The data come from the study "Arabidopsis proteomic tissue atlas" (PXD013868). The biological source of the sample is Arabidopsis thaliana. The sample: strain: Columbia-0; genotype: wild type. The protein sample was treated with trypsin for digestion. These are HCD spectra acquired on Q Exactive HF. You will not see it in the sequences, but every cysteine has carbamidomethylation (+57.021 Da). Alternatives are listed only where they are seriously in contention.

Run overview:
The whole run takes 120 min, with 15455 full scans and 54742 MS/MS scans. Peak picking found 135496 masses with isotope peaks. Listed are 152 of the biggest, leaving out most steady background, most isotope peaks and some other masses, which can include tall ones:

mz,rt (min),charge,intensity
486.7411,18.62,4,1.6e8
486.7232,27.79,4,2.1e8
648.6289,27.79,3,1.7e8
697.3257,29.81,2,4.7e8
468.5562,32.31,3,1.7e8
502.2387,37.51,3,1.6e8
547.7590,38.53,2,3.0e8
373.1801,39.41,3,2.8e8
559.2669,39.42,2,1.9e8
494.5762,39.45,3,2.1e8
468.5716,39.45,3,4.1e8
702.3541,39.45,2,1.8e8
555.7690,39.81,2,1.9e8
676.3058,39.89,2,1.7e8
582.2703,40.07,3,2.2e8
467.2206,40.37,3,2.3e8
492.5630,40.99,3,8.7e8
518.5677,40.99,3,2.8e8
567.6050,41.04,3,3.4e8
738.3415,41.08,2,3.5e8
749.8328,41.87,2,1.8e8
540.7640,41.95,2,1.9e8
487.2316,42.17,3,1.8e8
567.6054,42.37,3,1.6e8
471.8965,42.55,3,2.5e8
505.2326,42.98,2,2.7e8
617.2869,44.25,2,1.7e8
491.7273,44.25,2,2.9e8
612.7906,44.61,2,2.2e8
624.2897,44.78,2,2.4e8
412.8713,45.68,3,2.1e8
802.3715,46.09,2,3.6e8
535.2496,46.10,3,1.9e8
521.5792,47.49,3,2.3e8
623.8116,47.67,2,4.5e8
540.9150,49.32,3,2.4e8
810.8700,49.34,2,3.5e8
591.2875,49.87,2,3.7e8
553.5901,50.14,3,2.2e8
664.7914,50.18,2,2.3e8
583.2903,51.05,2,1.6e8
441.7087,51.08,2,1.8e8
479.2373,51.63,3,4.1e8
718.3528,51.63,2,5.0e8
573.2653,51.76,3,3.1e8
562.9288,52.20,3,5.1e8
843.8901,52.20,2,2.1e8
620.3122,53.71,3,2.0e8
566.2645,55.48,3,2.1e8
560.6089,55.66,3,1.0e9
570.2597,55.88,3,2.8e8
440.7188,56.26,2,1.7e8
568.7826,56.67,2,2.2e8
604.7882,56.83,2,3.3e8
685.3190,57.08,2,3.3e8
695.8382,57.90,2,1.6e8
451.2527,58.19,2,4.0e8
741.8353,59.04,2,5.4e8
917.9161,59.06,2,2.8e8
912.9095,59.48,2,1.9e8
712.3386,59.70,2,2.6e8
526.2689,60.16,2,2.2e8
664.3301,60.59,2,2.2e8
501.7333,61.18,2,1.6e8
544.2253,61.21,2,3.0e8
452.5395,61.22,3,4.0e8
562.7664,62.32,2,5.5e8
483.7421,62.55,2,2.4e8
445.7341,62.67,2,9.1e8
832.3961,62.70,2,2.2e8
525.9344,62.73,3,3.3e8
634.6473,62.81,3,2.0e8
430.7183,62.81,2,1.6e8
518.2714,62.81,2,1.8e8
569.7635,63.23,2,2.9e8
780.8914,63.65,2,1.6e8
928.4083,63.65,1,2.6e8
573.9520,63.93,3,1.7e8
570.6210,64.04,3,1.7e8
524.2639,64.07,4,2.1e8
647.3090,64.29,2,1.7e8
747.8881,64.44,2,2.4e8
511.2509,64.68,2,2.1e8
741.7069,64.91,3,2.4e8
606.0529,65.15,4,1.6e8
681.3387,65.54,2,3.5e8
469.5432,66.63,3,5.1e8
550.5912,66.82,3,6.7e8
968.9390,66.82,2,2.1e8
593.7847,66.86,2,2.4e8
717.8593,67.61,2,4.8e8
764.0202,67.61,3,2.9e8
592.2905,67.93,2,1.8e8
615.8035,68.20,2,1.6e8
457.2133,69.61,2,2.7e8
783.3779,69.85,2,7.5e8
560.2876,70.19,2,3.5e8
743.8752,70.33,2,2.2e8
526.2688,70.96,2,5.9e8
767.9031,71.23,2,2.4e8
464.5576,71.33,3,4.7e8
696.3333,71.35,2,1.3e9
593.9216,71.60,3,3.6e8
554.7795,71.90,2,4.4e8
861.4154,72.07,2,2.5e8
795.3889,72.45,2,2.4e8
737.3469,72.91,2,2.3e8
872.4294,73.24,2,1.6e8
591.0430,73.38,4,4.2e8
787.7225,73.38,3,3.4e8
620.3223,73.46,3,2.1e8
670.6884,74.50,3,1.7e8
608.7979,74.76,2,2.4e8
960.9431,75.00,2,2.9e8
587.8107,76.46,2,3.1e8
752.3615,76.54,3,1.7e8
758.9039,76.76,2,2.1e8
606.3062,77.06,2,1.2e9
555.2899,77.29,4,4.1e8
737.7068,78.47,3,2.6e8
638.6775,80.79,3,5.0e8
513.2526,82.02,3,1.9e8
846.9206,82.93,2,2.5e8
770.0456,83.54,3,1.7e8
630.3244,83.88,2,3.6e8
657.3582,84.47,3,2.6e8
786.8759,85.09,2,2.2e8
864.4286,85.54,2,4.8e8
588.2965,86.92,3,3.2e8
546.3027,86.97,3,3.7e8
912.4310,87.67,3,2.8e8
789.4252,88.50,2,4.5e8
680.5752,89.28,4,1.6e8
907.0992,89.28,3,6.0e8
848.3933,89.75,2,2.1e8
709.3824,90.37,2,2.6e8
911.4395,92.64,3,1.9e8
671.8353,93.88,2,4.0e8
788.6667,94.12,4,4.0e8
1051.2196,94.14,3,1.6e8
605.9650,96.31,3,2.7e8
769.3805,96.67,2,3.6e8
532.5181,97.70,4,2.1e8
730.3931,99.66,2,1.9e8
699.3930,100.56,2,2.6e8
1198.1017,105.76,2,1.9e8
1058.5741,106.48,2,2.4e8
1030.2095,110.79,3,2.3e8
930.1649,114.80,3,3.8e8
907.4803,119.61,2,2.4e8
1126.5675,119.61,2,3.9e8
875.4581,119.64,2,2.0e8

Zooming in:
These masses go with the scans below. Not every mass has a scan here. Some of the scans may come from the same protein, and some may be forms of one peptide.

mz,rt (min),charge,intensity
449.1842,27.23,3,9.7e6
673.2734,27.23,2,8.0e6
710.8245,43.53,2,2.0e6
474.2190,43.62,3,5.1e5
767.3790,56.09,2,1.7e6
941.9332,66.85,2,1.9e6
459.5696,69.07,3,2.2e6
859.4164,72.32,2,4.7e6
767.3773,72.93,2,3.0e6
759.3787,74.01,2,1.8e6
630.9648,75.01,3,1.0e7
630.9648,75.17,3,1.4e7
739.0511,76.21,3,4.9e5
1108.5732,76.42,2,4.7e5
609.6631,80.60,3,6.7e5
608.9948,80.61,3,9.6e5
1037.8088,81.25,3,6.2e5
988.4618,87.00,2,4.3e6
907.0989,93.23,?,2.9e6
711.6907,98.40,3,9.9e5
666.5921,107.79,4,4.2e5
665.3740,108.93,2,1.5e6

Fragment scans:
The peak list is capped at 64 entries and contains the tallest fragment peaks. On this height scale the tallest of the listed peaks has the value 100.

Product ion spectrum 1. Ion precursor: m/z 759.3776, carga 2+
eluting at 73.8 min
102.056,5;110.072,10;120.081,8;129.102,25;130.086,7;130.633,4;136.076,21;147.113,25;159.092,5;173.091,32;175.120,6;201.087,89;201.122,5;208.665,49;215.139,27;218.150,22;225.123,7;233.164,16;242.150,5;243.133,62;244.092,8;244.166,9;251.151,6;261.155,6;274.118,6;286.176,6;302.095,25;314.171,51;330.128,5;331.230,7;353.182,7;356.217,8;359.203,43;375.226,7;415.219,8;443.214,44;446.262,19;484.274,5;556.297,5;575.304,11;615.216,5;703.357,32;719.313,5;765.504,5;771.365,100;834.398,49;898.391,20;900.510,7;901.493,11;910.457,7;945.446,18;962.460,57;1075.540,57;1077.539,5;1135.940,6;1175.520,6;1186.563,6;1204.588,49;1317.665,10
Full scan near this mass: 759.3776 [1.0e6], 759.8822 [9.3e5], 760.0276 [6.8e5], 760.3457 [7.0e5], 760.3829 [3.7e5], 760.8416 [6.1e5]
Proposed peptides: {"AEIELQMQEDIAK": 0.99}
Source protein: Small ribosomal subunit protein uS9m (RPS9M, Q8L6Z4)
Assigned peaks: 102.056 (imm(E)), 129.102 (y_1-H2O+), 130.086 (y_1-NH3+), 147.113 (y_1+), 173.091 (a_2+), 201.087 (b_2+), 201.122 (y_2-NH3+), 215.139 (int EI-CO), 218.150 (y_2+), 225.123 (int EI-H2O), 242.150 (int LQ), 243.133 (int EI), 286.176 (a_3+), 314.171 (b_3+), 331.230 (y_3+), 356.217 (int IEL), 415.219 (a_4+), 443.214 (b_4+), 446.262 (y_4+), 484.274 (int IELQ), 556.297 (b_5+), 575.304 (y_5+), 703.357 (y_6+), 834.398 (y_7+), 962.460 (y_8+), 1075.540 (y_9+), 1186.563 (y_10-H2O+), 1204.588 (y_10+), 1317.665 (y_11+)

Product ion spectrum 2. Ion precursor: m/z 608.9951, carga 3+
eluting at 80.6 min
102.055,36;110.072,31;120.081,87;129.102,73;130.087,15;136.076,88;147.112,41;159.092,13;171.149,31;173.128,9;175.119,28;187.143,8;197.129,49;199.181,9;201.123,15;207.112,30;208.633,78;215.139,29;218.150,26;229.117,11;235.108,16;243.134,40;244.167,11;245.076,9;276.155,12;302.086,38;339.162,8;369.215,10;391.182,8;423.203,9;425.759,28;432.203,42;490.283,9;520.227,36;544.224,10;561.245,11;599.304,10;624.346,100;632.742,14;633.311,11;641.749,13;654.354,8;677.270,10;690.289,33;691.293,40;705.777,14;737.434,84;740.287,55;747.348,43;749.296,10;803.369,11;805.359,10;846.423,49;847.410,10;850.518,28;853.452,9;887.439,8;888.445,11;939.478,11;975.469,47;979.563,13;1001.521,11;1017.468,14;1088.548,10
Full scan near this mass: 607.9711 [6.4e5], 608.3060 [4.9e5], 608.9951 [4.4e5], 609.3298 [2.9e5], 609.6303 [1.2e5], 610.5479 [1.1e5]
Proposed peptides: {"QRIPEILEVNIEDEK": 0.99}
Source protein: hypothetical protein (At2g33180, A0A178VUV6)
Assigned peaks: 102.055 (imm(E)), 129.102 (y_1-H2O+), 130.087 (y_1-NH3+), 147.112 (y_1+), 276.155 (y_2+), 369.215 (b_6++), 391.182 (y_3+), 425.759 (b_7++), 490.283 (b_8++), 520.227 (y_4+), 624.346 (b_5+), 633.311 (y_5+), 737.434 (b_6+), 747.348 (y_6+), 846.423 (y_7+), 850.518 (b_7+), 975.469 (y_8+), 979.563 (b_8+), 1088.548 (y_9+)
Probable co-eluting peptide: IFHYGSISLIEEPCR (3+, m/z 607.64): 175.119 (y_1+), 432.203 (y_3+), 561.245 (y_4+), 690.289 (y_5+), 803.369 (y_6+)

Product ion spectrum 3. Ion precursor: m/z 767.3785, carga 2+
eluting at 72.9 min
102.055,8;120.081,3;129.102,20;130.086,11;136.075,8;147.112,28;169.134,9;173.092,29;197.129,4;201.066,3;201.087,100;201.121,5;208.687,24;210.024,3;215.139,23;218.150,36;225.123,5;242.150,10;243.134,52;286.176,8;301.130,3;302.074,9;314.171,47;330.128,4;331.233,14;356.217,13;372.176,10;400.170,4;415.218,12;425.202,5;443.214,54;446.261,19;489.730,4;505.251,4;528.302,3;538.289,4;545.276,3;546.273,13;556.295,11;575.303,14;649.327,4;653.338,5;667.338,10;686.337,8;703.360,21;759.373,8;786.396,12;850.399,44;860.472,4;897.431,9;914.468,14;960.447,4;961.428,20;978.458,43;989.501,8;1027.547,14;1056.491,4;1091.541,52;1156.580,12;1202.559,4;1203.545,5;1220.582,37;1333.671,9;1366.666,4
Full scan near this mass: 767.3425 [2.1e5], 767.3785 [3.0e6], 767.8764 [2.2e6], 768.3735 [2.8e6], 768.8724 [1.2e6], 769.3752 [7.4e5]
Compared with scan 1, the neutral mass is about 16.00 Da heavier. Recurring here: that scan's b_4+, b_5+, y_1+, y_2+, y_3+, y_4+, y_5+ and y_6+. Shifted by that mass: that scan's y_7+ to 850.399, y_8+ to 978.458, y_9+ to 1091.541, y_10+ to 1220.582, y_11+ to 1333.671.
Proposed peptides: {"AEIELQM[+15.9949]QEDIAK": 0.99}
Source protein: Small ribosomal subunit protein uS9m (RPS9M, Q8L6Z4)
Assigned peaks: 102.055 (imm(E)), 129.102 (y_1-H2O+), 130.086 (y_1-NH3+), 147.112 (y_1+), 173.092 (a_2+), 201.087 (b_2+), 201.121 (y_2-NH3+), 215.139 (int EI-CO), 218.150 (y_2+), 225.123 (int EI-H2O), 242.150 (int LQ), 243.134 (int EI), 286.176 (a_3+), 314.171 (b_3+), 331.233 (y_3+), 356.217 (int IEL), 372.176 (int EIE), 415.218 (a_4+), 425.202 (b_4-H2O+), 443.214 (b_4+), 446.261 (y_4+), 489.730 (y_8++), 528.302 (a_5+), 538.289 (b_5-H2O+), 546.273 (y_9++), 556.295 (b_5+), 575.303 (y_5+), 667.338 (y_11++), 686.337 (y_6-NH3+), 703.360 (y_6+), 786.396 (y_7-CH4SO+), 850.399 (y_7+), 960.447 (y_8-H2O+), 961.428 (y_8-NH3+), 978.458 (y_8+), 1027.547 (y_9-CH4SO+), 1091.541 (y_9+), 1156.580 (y_10-CH4SO+), 1202.559 (y_10-H2O+), 1203.545 (y_10-NH3+), 1220.582 (y_10+), 1333.671 (y_11+)

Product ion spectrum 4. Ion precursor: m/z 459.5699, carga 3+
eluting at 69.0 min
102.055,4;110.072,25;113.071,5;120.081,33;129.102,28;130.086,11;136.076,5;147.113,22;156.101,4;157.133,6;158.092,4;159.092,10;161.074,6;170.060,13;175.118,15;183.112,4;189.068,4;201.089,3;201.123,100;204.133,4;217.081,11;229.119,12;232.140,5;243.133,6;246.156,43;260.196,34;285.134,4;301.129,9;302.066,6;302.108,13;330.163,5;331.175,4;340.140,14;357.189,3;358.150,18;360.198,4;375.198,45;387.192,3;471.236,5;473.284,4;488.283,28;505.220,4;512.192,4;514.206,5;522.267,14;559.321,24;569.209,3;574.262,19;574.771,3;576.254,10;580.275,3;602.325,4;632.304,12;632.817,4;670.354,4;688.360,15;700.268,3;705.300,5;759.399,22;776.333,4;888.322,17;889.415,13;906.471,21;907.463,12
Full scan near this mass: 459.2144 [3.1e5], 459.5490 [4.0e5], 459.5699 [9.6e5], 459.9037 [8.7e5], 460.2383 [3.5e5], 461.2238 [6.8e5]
Proposed peptides: {"LGYHFAEALEAR": 0.99}
Source protein: Scarecrow-like protein 30 (SCL30, Q9SNB8)
Assigned peaks: 102.055 (imm(E)), 110.072 (imm(H)), 120.081 (imm(F)), 136.076 (imm(Y)), 158.092 (y_1-NH3+), 175.118 (y_1+), 201.089 (int AE), 243.133 (int LE), 246.156 (y_2+), 285.134 (int HF), 301.129 (int YH), 357.189 (y_3-H2O+), 358.150 (int GYH), 375.198 (y_3+), 471.236 (b_4+), 488.283 (y_4+), 505.220 (int GYHF), 522.267 (y_9++), 559.321 (y_5+), 632.304 (y_11++), 670.354 (y_6-H2O+), 688.360 (y_6+), 759.399 (y_7+), 889.415 (b_8+), 906.471 (y_8+)

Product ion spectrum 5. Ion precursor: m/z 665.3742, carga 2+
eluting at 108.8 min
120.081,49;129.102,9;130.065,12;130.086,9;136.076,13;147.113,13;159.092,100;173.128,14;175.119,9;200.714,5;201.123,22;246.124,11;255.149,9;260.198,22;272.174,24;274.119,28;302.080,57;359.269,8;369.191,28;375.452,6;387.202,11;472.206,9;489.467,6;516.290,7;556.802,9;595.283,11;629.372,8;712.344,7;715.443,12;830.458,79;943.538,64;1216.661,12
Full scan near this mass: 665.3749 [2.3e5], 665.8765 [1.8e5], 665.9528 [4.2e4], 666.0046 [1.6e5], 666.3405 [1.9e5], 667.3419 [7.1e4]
Proposed peptides: {"LSWLDNLEVLK": 0.99}
Source protein: RNI-like superfamily protein (MFC19.17, Q9FHI6)
Assigned peaks: 129.102 (y_1-H2O+), 130.086 (y_1-NH3+), 147.113 (y_1+), 159.092 (imm(W)), 173.128 (a_2+), 201.123 (b_2+), 246.124 (int SW-CO), 260.198 (y_2+), 274.119 (int SW), 359.269 (y_3+), 369.191 (b_3-H2O+), 387.202 (b_3+), 472.206 (int DNLE), 556.802 (y_9-NH3++), 712.344 (b_6-NH3+), 715.443 (y_6+), 830.458 (y_7+), 943.538 (y_8+), 1216.661 (y_10+)

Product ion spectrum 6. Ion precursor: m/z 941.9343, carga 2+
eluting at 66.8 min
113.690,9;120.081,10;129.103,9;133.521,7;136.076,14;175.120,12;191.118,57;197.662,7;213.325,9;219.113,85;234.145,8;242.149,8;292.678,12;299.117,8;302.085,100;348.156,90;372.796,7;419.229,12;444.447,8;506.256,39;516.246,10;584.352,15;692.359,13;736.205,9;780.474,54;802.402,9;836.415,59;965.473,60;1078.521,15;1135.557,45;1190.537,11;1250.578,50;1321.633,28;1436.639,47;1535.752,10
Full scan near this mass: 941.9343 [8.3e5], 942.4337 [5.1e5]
Proposed peptides: {"AFEVDADGLEGSSVSNASK": 0.99}
Source protein: Putative E3 ubiquitin-protein ligase RF298 (RF298, Q0WPJ7)
Assigned peaks: 120.081 (imm(F)), 129.103 (y_1-H2O+), 191.118 (a_2+), 219.113 (b_2+), 234.145 (y_2+), 348.156 (b_3+), 419.229 (y_4+), 506.256 (y_5+), 692.359 (y_7+), 836.415 (y_9+), 1078.521 (y_11+), 1135.557 (y_12+), 1250.578 (y_13+), 1321.633 (y_14+), 1436.639 (y_15+)

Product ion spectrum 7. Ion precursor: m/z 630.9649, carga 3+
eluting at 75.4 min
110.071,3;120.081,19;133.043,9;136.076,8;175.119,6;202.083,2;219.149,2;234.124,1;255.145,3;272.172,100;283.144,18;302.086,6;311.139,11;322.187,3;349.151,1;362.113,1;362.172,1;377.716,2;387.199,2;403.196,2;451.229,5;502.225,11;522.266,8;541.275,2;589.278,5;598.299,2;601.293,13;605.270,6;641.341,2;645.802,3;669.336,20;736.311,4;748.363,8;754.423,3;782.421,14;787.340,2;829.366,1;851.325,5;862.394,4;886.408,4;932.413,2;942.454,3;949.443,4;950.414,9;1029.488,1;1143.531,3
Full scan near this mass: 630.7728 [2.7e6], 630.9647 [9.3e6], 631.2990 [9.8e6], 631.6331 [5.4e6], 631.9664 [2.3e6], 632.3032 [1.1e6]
Proposed peptides: {"AIHEAFLCSNFVDDPR": 0.99}
Source protein: Small ribosomal subunit protein bS20c (AT9943_LOCUS11094, A0A7G2ELT2)
Assigned peaks: 110.071 (imm(H)), 120.081 (imm(F)), 133.043 (imm(C(cam))), 175.119 (y_1+), 202.083 (int SN), 255.145 (y_2-NH3+), 272.172 (y_2+), 322.187 (b_3+), 349.151 (int SNF), 362.113 (int CSN), 362.172 (int FVD), 387.199 (y_3+), 451.229 (b_4+), 502.225 (y_4+), 522.266 (b_5+), 601.293 (y_5+), 641.341 (a_6+), 645.802 (b_11++), 669.336 (b_6+), 748.363 (y_6+), 754.423 (a_7+), 782.421 (b_7+), 862.394 (y_7+), 932.413 (y_8-NH3+), 942.454 (b_8+), 949.443 (y_8+), 1029.488 (b_9+), 1143.531 (b_10+)

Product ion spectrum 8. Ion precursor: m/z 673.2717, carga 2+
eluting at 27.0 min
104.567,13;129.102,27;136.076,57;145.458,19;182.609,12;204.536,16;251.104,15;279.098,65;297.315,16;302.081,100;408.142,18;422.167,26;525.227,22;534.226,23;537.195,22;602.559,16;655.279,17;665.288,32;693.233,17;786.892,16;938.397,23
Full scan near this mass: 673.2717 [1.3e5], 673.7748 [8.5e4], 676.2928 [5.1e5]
Proposed peptides: {"YDECIKDCDK": 0.99}
Source protein: Hsp70-Hsp90 organizing protein 2 (HOP2, Q5XEP2)
Assigned peaks: 129.102 (y_1-H2O+), 136.076 (imm(Y)), 251.104 (a_2+), 279.098 (b_2+), 408.142 (b_3+), 422.167 (y_3+), 525.227 (y_8-H2O++), 534.226 (y_8++), 537.195 (y_4+), 665.288 (y_5+), 938.397 (y_7+)

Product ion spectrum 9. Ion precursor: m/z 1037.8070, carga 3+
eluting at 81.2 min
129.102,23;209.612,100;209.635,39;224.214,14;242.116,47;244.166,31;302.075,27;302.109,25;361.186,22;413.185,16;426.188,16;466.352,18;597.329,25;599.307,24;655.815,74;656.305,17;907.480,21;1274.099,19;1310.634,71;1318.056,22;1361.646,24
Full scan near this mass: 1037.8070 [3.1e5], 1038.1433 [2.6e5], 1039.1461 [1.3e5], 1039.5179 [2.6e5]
Proposed peptides: {"SGPFSSDDSFGSSGVAGSGLPGGEGKWPEEPK as its M+2 isotope": 0.60}
Source protein: Small ribosomal subunit protein uS9m (RPS9M, Q8L6Z4), if the peptide is right
Assigned peaks: 129.102 (y_1-H2O+), 242.116 (b_3+), 244.166 (y_2+), 413.185 (int WPE), 599.307 (y_5+), 655.815 (y_12++), 1274.099 (y_26++), 1310.634 (y_12+)

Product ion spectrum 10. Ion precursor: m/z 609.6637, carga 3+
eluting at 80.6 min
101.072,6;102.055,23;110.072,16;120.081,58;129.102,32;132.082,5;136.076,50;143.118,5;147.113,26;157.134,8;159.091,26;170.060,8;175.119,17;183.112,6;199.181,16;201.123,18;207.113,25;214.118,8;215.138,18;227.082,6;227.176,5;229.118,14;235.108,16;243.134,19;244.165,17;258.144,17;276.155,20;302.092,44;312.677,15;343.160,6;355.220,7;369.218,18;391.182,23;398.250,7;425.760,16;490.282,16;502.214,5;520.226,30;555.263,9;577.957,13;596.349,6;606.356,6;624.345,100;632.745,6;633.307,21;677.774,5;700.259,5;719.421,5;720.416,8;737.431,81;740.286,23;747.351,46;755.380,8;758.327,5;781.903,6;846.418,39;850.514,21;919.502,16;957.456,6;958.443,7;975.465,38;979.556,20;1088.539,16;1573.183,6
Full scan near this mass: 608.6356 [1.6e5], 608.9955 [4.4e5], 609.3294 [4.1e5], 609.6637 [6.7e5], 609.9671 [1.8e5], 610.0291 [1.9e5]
Proposed peptides: {"QRIPEILEVNIEDEK as its M+2 isotope": 0.99}
Source protein: hypothetical protein (At2g33180, A0A178VUV6)
Assigned peaks: 101.072 (a_1+), 102.055 (imm(E)), 129.102 (y_1-H2O+), 147.113 (y_1+), 199.181 (int IL-CO), 201.123 (int EV-CO), 214.118 (int VN), 215.138 (int EI-CO), 227.176 (int IL), 229.118 (int EV), 243.134 (int EI), 258.144 (y_2-H2O+), 276.155 (y_2+), 312.677 (b_5++), 343.160 (int EVN), 369.218 (b_6++), 391.182 (y_3+), 398.250 (b_3+), 425.760 (b_7++), 490.282 (b_8++), 502.214 (y_4-H2O+), 520.226 (y_4+), 596.349 (a_5+), 624.345 (b_5+), 633.307 (y_5+), 719.421 (b_6-H2O+), 737.431 (b_6+), 747.351 (y_6+), 846.418 (y_7+), 850.514 (b_7+), 957.456 (y_8-H2O+), 958.443 (y_8-NH3+), 975.465 (y_8+), 979.556 (b_8+), 1088.539 (y_9+)

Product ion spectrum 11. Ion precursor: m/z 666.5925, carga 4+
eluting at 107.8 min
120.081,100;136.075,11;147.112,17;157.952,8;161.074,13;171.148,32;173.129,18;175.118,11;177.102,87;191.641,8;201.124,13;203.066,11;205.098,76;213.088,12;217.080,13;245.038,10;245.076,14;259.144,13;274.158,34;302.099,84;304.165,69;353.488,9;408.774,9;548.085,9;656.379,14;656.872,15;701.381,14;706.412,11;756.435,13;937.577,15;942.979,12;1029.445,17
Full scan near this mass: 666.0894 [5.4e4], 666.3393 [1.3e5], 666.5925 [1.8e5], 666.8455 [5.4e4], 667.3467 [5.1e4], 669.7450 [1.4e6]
Proposed peptides: {"GFVVSDATDEETVCTLAELVHLKK as its M+2 isotope": 0.90}
Source protein: RNI-like superfamily protein (MFC19.17, Q9FHI6)
Assigned peaks: 120.081 (imm(F)), 147.112 (y_1+), 173.129 (int TV-CO), 177.102 (a_2+), 201.124 (int TV), 203.066 (int SD), 205.098 (b_2+), 217.080 (int TD), 245.076 (int DE), 304.165 (b_3+), 656.379 (y_11++), 756.435 (y_13++), 937.577 (y_8+), 942.979 (y_16++)

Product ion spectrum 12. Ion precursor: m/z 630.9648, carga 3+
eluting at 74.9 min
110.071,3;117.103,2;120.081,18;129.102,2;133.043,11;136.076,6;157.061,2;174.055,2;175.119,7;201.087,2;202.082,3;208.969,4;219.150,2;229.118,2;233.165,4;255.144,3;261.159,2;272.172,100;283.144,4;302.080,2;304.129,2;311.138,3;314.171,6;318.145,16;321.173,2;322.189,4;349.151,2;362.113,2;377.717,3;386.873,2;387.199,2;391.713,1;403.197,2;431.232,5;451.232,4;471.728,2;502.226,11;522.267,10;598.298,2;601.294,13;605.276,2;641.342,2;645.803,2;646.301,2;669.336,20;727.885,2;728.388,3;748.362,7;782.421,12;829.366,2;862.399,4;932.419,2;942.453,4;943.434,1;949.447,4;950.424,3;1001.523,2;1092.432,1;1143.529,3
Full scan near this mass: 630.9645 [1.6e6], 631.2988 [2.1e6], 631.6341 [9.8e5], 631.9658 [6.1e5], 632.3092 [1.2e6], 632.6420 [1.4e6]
Same precursor as scan 7. Recurring here: scan 7's y_1+, y_2+, y_3+, y_4+, y_5+, y_6+, y_7+ and y_8+.
Proposed peptides: {"AIHEAFLCSNFVDDPR": 0.99}
Source protein: Small ribosomal subunit protein bS20c (AT9943_LOCUS11094, A0A7G2ELT2)
Assigned peaks: 110.071 (imm(H)), 120.081 (imm(F)), 133.043 (imm(C(cam))), 175.119 (y_1+), 201.087 (int EA), 202.082 (int SN), 233.165 (int FL-CO), 255.144 (y_2-NH3+), 261.159 (int FL), 272.172 (y_2+), 322.189 (b_3+), 349.151 (int SNF), 362.113 (int CSN), 387.199 (y_3+), 391.713 (b_7++), 451.232 (b_4+), 471.728 (b_8++), 502.226 (y_4+), 522.267 (b_5+), 601.294 (y_5+), 641.342 (a_6+), 645.803 (b_11++), 646.301 (b_11++ isotope), 669.336 (b_6+), 748.362 (y_6+), 782.421 (b_7+), 862.399 (y_7+), 932.419 (y_8-NH3+), 942.453 (b_8+), 949.447 (y_8+), 1092.432 (y_9-NH3+), 1143.529 (b_10+)

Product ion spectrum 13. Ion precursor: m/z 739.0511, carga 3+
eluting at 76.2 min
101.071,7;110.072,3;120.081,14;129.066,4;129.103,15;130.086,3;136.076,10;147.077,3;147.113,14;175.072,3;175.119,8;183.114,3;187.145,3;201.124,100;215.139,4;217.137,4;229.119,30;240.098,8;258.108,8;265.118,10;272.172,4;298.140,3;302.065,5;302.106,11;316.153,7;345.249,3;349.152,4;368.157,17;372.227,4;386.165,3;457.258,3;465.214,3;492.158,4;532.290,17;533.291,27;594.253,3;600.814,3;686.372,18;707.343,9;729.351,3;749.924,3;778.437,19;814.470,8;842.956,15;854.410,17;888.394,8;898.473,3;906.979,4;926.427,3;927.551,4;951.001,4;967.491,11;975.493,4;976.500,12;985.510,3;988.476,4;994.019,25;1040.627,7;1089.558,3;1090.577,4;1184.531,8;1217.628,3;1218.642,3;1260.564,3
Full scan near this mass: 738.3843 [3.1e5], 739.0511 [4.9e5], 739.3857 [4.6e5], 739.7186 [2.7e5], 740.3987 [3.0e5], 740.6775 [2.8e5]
Proposed peptides: {"DISSQEGTEEVILKPEDVVK": 0.99}
Source protein: RNI-like superfamily protein (MFC19.17, Q9FHI6)
Assigned peaks: 101.071 (imm(Q)), 129.103 (y_1-H2O+), 130.086 (y_1-NH3+), 147.077 (int SS-CO), 147.113 (y_1+), 175.072 (int SS), 201.124 (a_2+), 229.119 (b_2+), 240.098 (int QE-H2O), 258.108 (int QE), 298.140 (b_3-H2O+), 316.153 (b_3+), 345.249 (y_3+), 686.372 (y_6+), 749.924 (y_13++), 778.437 (y_14++), 814.470 (y_7+), 842.956 (y_15++), 898.473 (y_16-NH3++), 906.979 (y_16++), 927.551 (y_8+), 985.510 (y_18-NH3++), 994.019 (y_18++), 1040.627 (y_9+)

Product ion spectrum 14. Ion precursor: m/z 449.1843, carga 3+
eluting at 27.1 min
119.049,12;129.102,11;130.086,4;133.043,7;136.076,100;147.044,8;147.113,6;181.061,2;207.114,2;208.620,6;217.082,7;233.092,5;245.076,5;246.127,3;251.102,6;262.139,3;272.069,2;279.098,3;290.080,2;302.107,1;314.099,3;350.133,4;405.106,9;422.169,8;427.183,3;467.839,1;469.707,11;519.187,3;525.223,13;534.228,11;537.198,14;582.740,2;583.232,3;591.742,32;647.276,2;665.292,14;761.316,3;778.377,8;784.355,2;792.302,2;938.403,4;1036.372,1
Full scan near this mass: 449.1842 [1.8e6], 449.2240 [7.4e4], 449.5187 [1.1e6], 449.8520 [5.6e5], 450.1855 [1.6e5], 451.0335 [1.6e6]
Same neutral mass as scan 8, at another charge and at about the same time. Recurring here: scan 8's b_2+, y_3+, y_4+, y_5+, y_7+ and y_8++.
Proposed peptides: {"YDECIKDCDK": 0.99}
Source protein: Hsp70-Hsp90 organizing protein 2 (HOP2, Q5XEP2)
Assigned peaks: 129.102 (y_1-H2O+), 130.086 (y_1-NH3+), 133.043 (imm(C(cam))), 136.076 (imm(Y)), 147.113 (y_1+), 217.082 (int DE-CO), 245.076 (int DE), 251.102 (a_2+), 262.139 (y_2+), 272.069 (int EC-H2O), 279.098 (b_2+), 290.080 (int EC), 405.106 (int DEC), 422.169 (y_3+), 469.707 (y_7++), 519.187 (y_4-H2O+), 525.223 (y_8-H2O++), 534.228 (y_8++), 537.198 (y_4+), 582.740 (y_9-H2O++), 583.232 (y_9-NH3++), 591.742 (y_9++), 647.276 (y_5-H2O+), 665.292 (y_5+), 778.377 (y_6+), 938.403 (y_7+)

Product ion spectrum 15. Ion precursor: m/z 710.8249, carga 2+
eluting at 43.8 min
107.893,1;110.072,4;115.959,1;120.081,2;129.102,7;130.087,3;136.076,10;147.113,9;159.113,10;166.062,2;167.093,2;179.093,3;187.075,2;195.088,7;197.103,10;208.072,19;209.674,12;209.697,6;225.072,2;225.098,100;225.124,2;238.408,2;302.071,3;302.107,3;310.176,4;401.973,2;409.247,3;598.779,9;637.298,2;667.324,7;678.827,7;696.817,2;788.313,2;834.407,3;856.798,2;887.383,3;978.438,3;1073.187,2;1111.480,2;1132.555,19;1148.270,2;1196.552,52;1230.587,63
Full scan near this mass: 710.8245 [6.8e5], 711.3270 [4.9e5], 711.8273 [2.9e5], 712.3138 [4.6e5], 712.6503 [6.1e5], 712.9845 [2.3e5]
Proposed peptides: {"SHPDDIM[+15.9949]AEVYK": 0.90}
Source protein: Cathepsin B-like protease 2 (CATHB2, Q93VC9)
Assigned peaks: 110.072 (imm(H)), 129.102 (y_1-H2O+), 130.087 (y_1-NH3+), 136.076 (imm(Y)), 147.113 (y_1+), 197.103 (a_2+), 225.098 (b_2+), 310.176 (y_2+), 409.247 (y_3+), 598.779 (y_10++), 678.827 (p-CH4SO++), 1111.480 (b_10+), 1132.555 (y_10-CH4SO+), 1196.552 (y_10+)

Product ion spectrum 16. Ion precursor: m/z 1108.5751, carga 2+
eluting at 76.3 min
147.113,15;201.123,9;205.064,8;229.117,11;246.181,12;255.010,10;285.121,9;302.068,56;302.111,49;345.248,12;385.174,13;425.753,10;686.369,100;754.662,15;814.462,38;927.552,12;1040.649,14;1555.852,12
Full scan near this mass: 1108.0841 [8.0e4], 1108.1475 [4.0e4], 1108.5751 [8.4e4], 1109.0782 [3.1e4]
Proposed peptides: {"DISSQEGTEEVILKPEDVVK as its M+1 isotope": 0.90}
Source protein: RNI-like superfamily protein (MFC19.17, Q9FHI6)
Assigned peaks: 147.113 (y_1+), 201.123 (a_2+), 229.117 (b_2+), 246.181 (y_2+), 345.248 (y_3+), 385.174 (b_4-H2O+), 686.369 (y_6+), 814.462 (y_7+), 927.552 (y_8+), 1555.852 (y_14+)

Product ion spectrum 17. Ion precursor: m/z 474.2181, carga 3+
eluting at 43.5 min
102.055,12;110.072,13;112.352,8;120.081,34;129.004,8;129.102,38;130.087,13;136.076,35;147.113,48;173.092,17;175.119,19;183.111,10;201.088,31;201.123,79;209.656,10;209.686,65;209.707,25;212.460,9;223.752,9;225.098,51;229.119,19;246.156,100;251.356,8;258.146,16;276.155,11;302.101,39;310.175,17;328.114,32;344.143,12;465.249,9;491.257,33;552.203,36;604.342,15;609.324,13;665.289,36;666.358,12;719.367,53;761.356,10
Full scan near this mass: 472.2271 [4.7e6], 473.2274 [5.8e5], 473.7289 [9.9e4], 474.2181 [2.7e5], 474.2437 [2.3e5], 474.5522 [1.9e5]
Same neutral mass as scan 15, at another charge and at about the same time. The peaks in common include that scan's b_2+, y_1+ and y_2+.
Proposed peptides: {"SHPDDIM[+15.9949]AEVYK": 0.99}
Source protein: Cathepsin B-like protease 2 (CATHB2, Q93VC9)
Assigned peaks: 102.055 (imm(E)), 110.072 (imm(H)), 129.102 (y_1-H2O+), 130.087 (y_1-NH3+), 136.076 (imm(Y)), 147.113 (y_1+), 225.098 (b_2+), 310.175 (y_2+), 328.114 (int PDD), 344.143 (int DDI), 552.203 (b_5+), 609.324 (y_5+), 665.289 (b_6+)

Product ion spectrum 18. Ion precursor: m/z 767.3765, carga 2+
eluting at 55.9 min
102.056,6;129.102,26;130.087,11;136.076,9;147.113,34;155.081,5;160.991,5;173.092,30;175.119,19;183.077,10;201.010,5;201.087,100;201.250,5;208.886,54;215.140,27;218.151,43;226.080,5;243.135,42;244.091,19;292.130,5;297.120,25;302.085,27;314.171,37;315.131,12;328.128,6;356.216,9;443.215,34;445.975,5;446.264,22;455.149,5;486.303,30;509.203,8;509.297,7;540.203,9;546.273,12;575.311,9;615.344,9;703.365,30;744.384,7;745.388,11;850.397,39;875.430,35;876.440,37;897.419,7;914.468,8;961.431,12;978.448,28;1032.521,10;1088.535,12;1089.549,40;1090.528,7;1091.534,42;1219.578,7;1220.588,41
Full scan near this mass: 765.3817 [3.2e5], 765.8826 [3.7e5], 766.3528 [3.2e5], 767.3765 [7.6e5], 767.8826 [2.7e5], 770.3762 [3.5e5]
The same precursor as scan 3, but 17 min earlier. Shared peaks include scan 3's y_4+, y_5+, y_6+, y_7+, y_8+, y_9+, y_9++ and y_10+.
Proposed peptides: {"AEIELQM[+15.9949]QEDIAK": 0.99}
Source protein: Small ribosomal subunit protein uS9m (RPS9M, Q8L6Z4)
Assigned peaks: 102.056 (imm(E)), 129.102 (y_1-H2O+), 130.087 (y_1-NH3+), 147.113 (y_1+), 173.092 (a_2+), 183.077 (b_2-H2O+), 201.087 (b_2+), 215.140 (int EI-CO), 218.151 (y_2+), 243.135 (int EI), 314.171 (b_3+), 356.216 (int IEL), 443.215 (b_4+), 446.264 (y_4+), 546.273 (y_9++), 575.311 (y_5+), 703.365 (y_6+), 850.397 (y_7+), 961.431 (y_8-NH3+), 978.448 (y_8+), 1091.534 (y_9+), 1220.588 (y_10+)
Probable co-eluting peptide: EANEGGVMEEPLTR (2+, m/z 766.35): 175.119 (y_1+), 315.131 (b_3+), 486.303 (y_4+), 615.344 (y_5+), 875.430 (y_7+)

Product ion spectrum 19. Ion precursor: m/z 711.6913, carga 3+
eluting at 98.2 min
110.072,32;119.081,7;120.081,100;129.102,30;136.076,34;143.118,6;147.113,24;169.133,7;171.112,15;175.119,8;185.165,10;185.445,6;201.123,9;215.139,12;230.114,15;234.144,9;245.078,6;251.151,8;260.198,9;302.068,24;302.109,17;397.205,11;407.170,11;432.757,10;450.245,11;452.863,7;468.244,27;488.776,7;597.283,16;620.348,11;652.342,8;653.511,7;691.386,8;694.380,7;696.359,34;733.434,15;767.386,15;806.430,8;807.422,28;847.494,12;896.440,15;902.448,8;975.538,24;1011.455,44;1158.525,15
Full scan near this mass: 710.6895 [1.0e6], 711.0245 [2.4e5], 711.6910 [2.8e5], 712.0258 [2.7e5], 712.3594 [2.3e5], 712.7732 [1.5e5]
Proposed peptides: {"LGAAHLGLNQFDEAVEAYSK": 0.99}
Source protein: Hsp70-Hsp90 organizing protein 2 (HOP2, Q5XEP2)
Assigned peaks: 110.072 (imm(H)), 120.081 (imm(F)), 129.102 (y_1-H2O+), 136.076 (imm(Y)), 143.118 (a_2+), 147.113 (y_1+), 171.112 (b_2+), 234.144 (y_2+), 245.078 (int DE), 251.151 (int HL), 397.205 (y_3+), 450.245 (b_5+), 468.244 (y_4+), 597.283 (y_5+), 620.348 (b_7+), 696.359 (y_6+), 733.434 (b_8+), 767.386 (y_7+), 847.494 (b_9+), 896.440 (y_8+), 902.448 (y_16-NH3++), 975.538 (b_10+), 1011.455 (y_9+), 1158.525 (y_10+)

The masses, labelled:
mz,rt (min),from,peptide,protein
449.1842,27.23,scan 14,YDECIKDCDK,HOP2
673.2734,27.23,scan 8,YDECIKDCDK,HOP2
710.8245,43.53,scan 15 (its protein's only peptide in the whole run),SHPDDIM[+15.9949]AEVYK,CATHB2 (rests on one peptide)
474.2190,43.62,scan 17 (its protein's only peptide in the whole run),SHPDDIM[+15.9949]AEVYK,CATHB2 (rests on one peptide)
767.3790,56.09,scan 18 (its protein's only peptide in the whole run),AEIELQM[+15.9949]QEDIAK,RPS9M (rests on one peptide)
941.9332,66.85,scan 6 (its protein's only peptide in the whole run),AFEVDADGLEGSSVSNASK,RF298 (rests on one peptide)
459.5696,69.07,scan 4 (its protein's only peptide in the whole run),LGYHFAEALEAR,SCL30 (rests on one peptide)
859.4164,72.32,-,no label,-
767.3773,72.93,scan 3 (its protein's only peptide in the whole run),AEIELQM[+15.9949]QEDIAK,RPS9M (rests on one peptide)
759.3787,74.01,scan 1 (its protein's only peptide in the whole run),AEIELQMQEDIAK,RPS9M (rests on one peptide)
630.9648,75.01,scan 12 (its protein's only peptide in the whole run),AIHEAFLCSNFVDDPR,Small ribosomal subunit protein bS20c (A0A7G2ELT2) (rests on one peptide)
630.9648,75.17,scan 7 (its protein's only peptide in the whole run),AIHEAFLCSNFVDDPR,Small ribosomal subunit protein bS20c (A0A7G2ELT2) (rests on one peptide)
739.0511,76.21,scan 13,DISSQEGTEEVILKPEDVVK,MFC19.17
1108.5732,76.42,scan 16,DISSQEGTEEVILKPEDVVK as its M+1 isotope,MFC19.17
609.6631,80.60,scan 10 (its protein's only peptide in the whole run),QRIPEILEVNIEDEK as its M+2 isotope,hypothetical protein (A0A178VUV6) (rests on one peptide)
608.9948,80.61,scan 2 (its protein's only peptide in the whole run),QRIPEILEVNIEDEK,hypothetical protein (A0A178VUV6) (rests on one peptide)
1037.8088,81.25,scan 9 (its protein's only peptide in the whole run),SGPFSSDDSFGSSGVAGSGLPGGEGKWPEEPK as its M+2 isotope (uncertain),"RPS9M, if the peptide is right (rests on one peptide)"
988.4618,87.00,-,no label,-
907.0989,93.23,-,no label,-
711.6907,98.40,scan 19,LGAAHLGLNQFDEAVEAYSK,HOP2
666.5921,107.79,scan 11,GFVVSDATDEETVCTLAELVHLKK as its M+2 isotope,MFC19.17
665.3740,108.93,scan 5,LSWLDNLEVLK,MFC19.17

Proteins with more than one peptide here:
- Scans 5, 11, 13 and 16: 3 peptides of RNI-like superfamily protein (MFC19.17, Q9FHI6). These scans cover residues 298-317 and 542-576 of its 771 residues.
- Scans 8, 14 and 19: 2 peptides of Hsp70-Hsp90 organizing protein 2 (HOP2, Q5XEP2). These scans cover residues 76-95 and 293-302 of its 571 residues.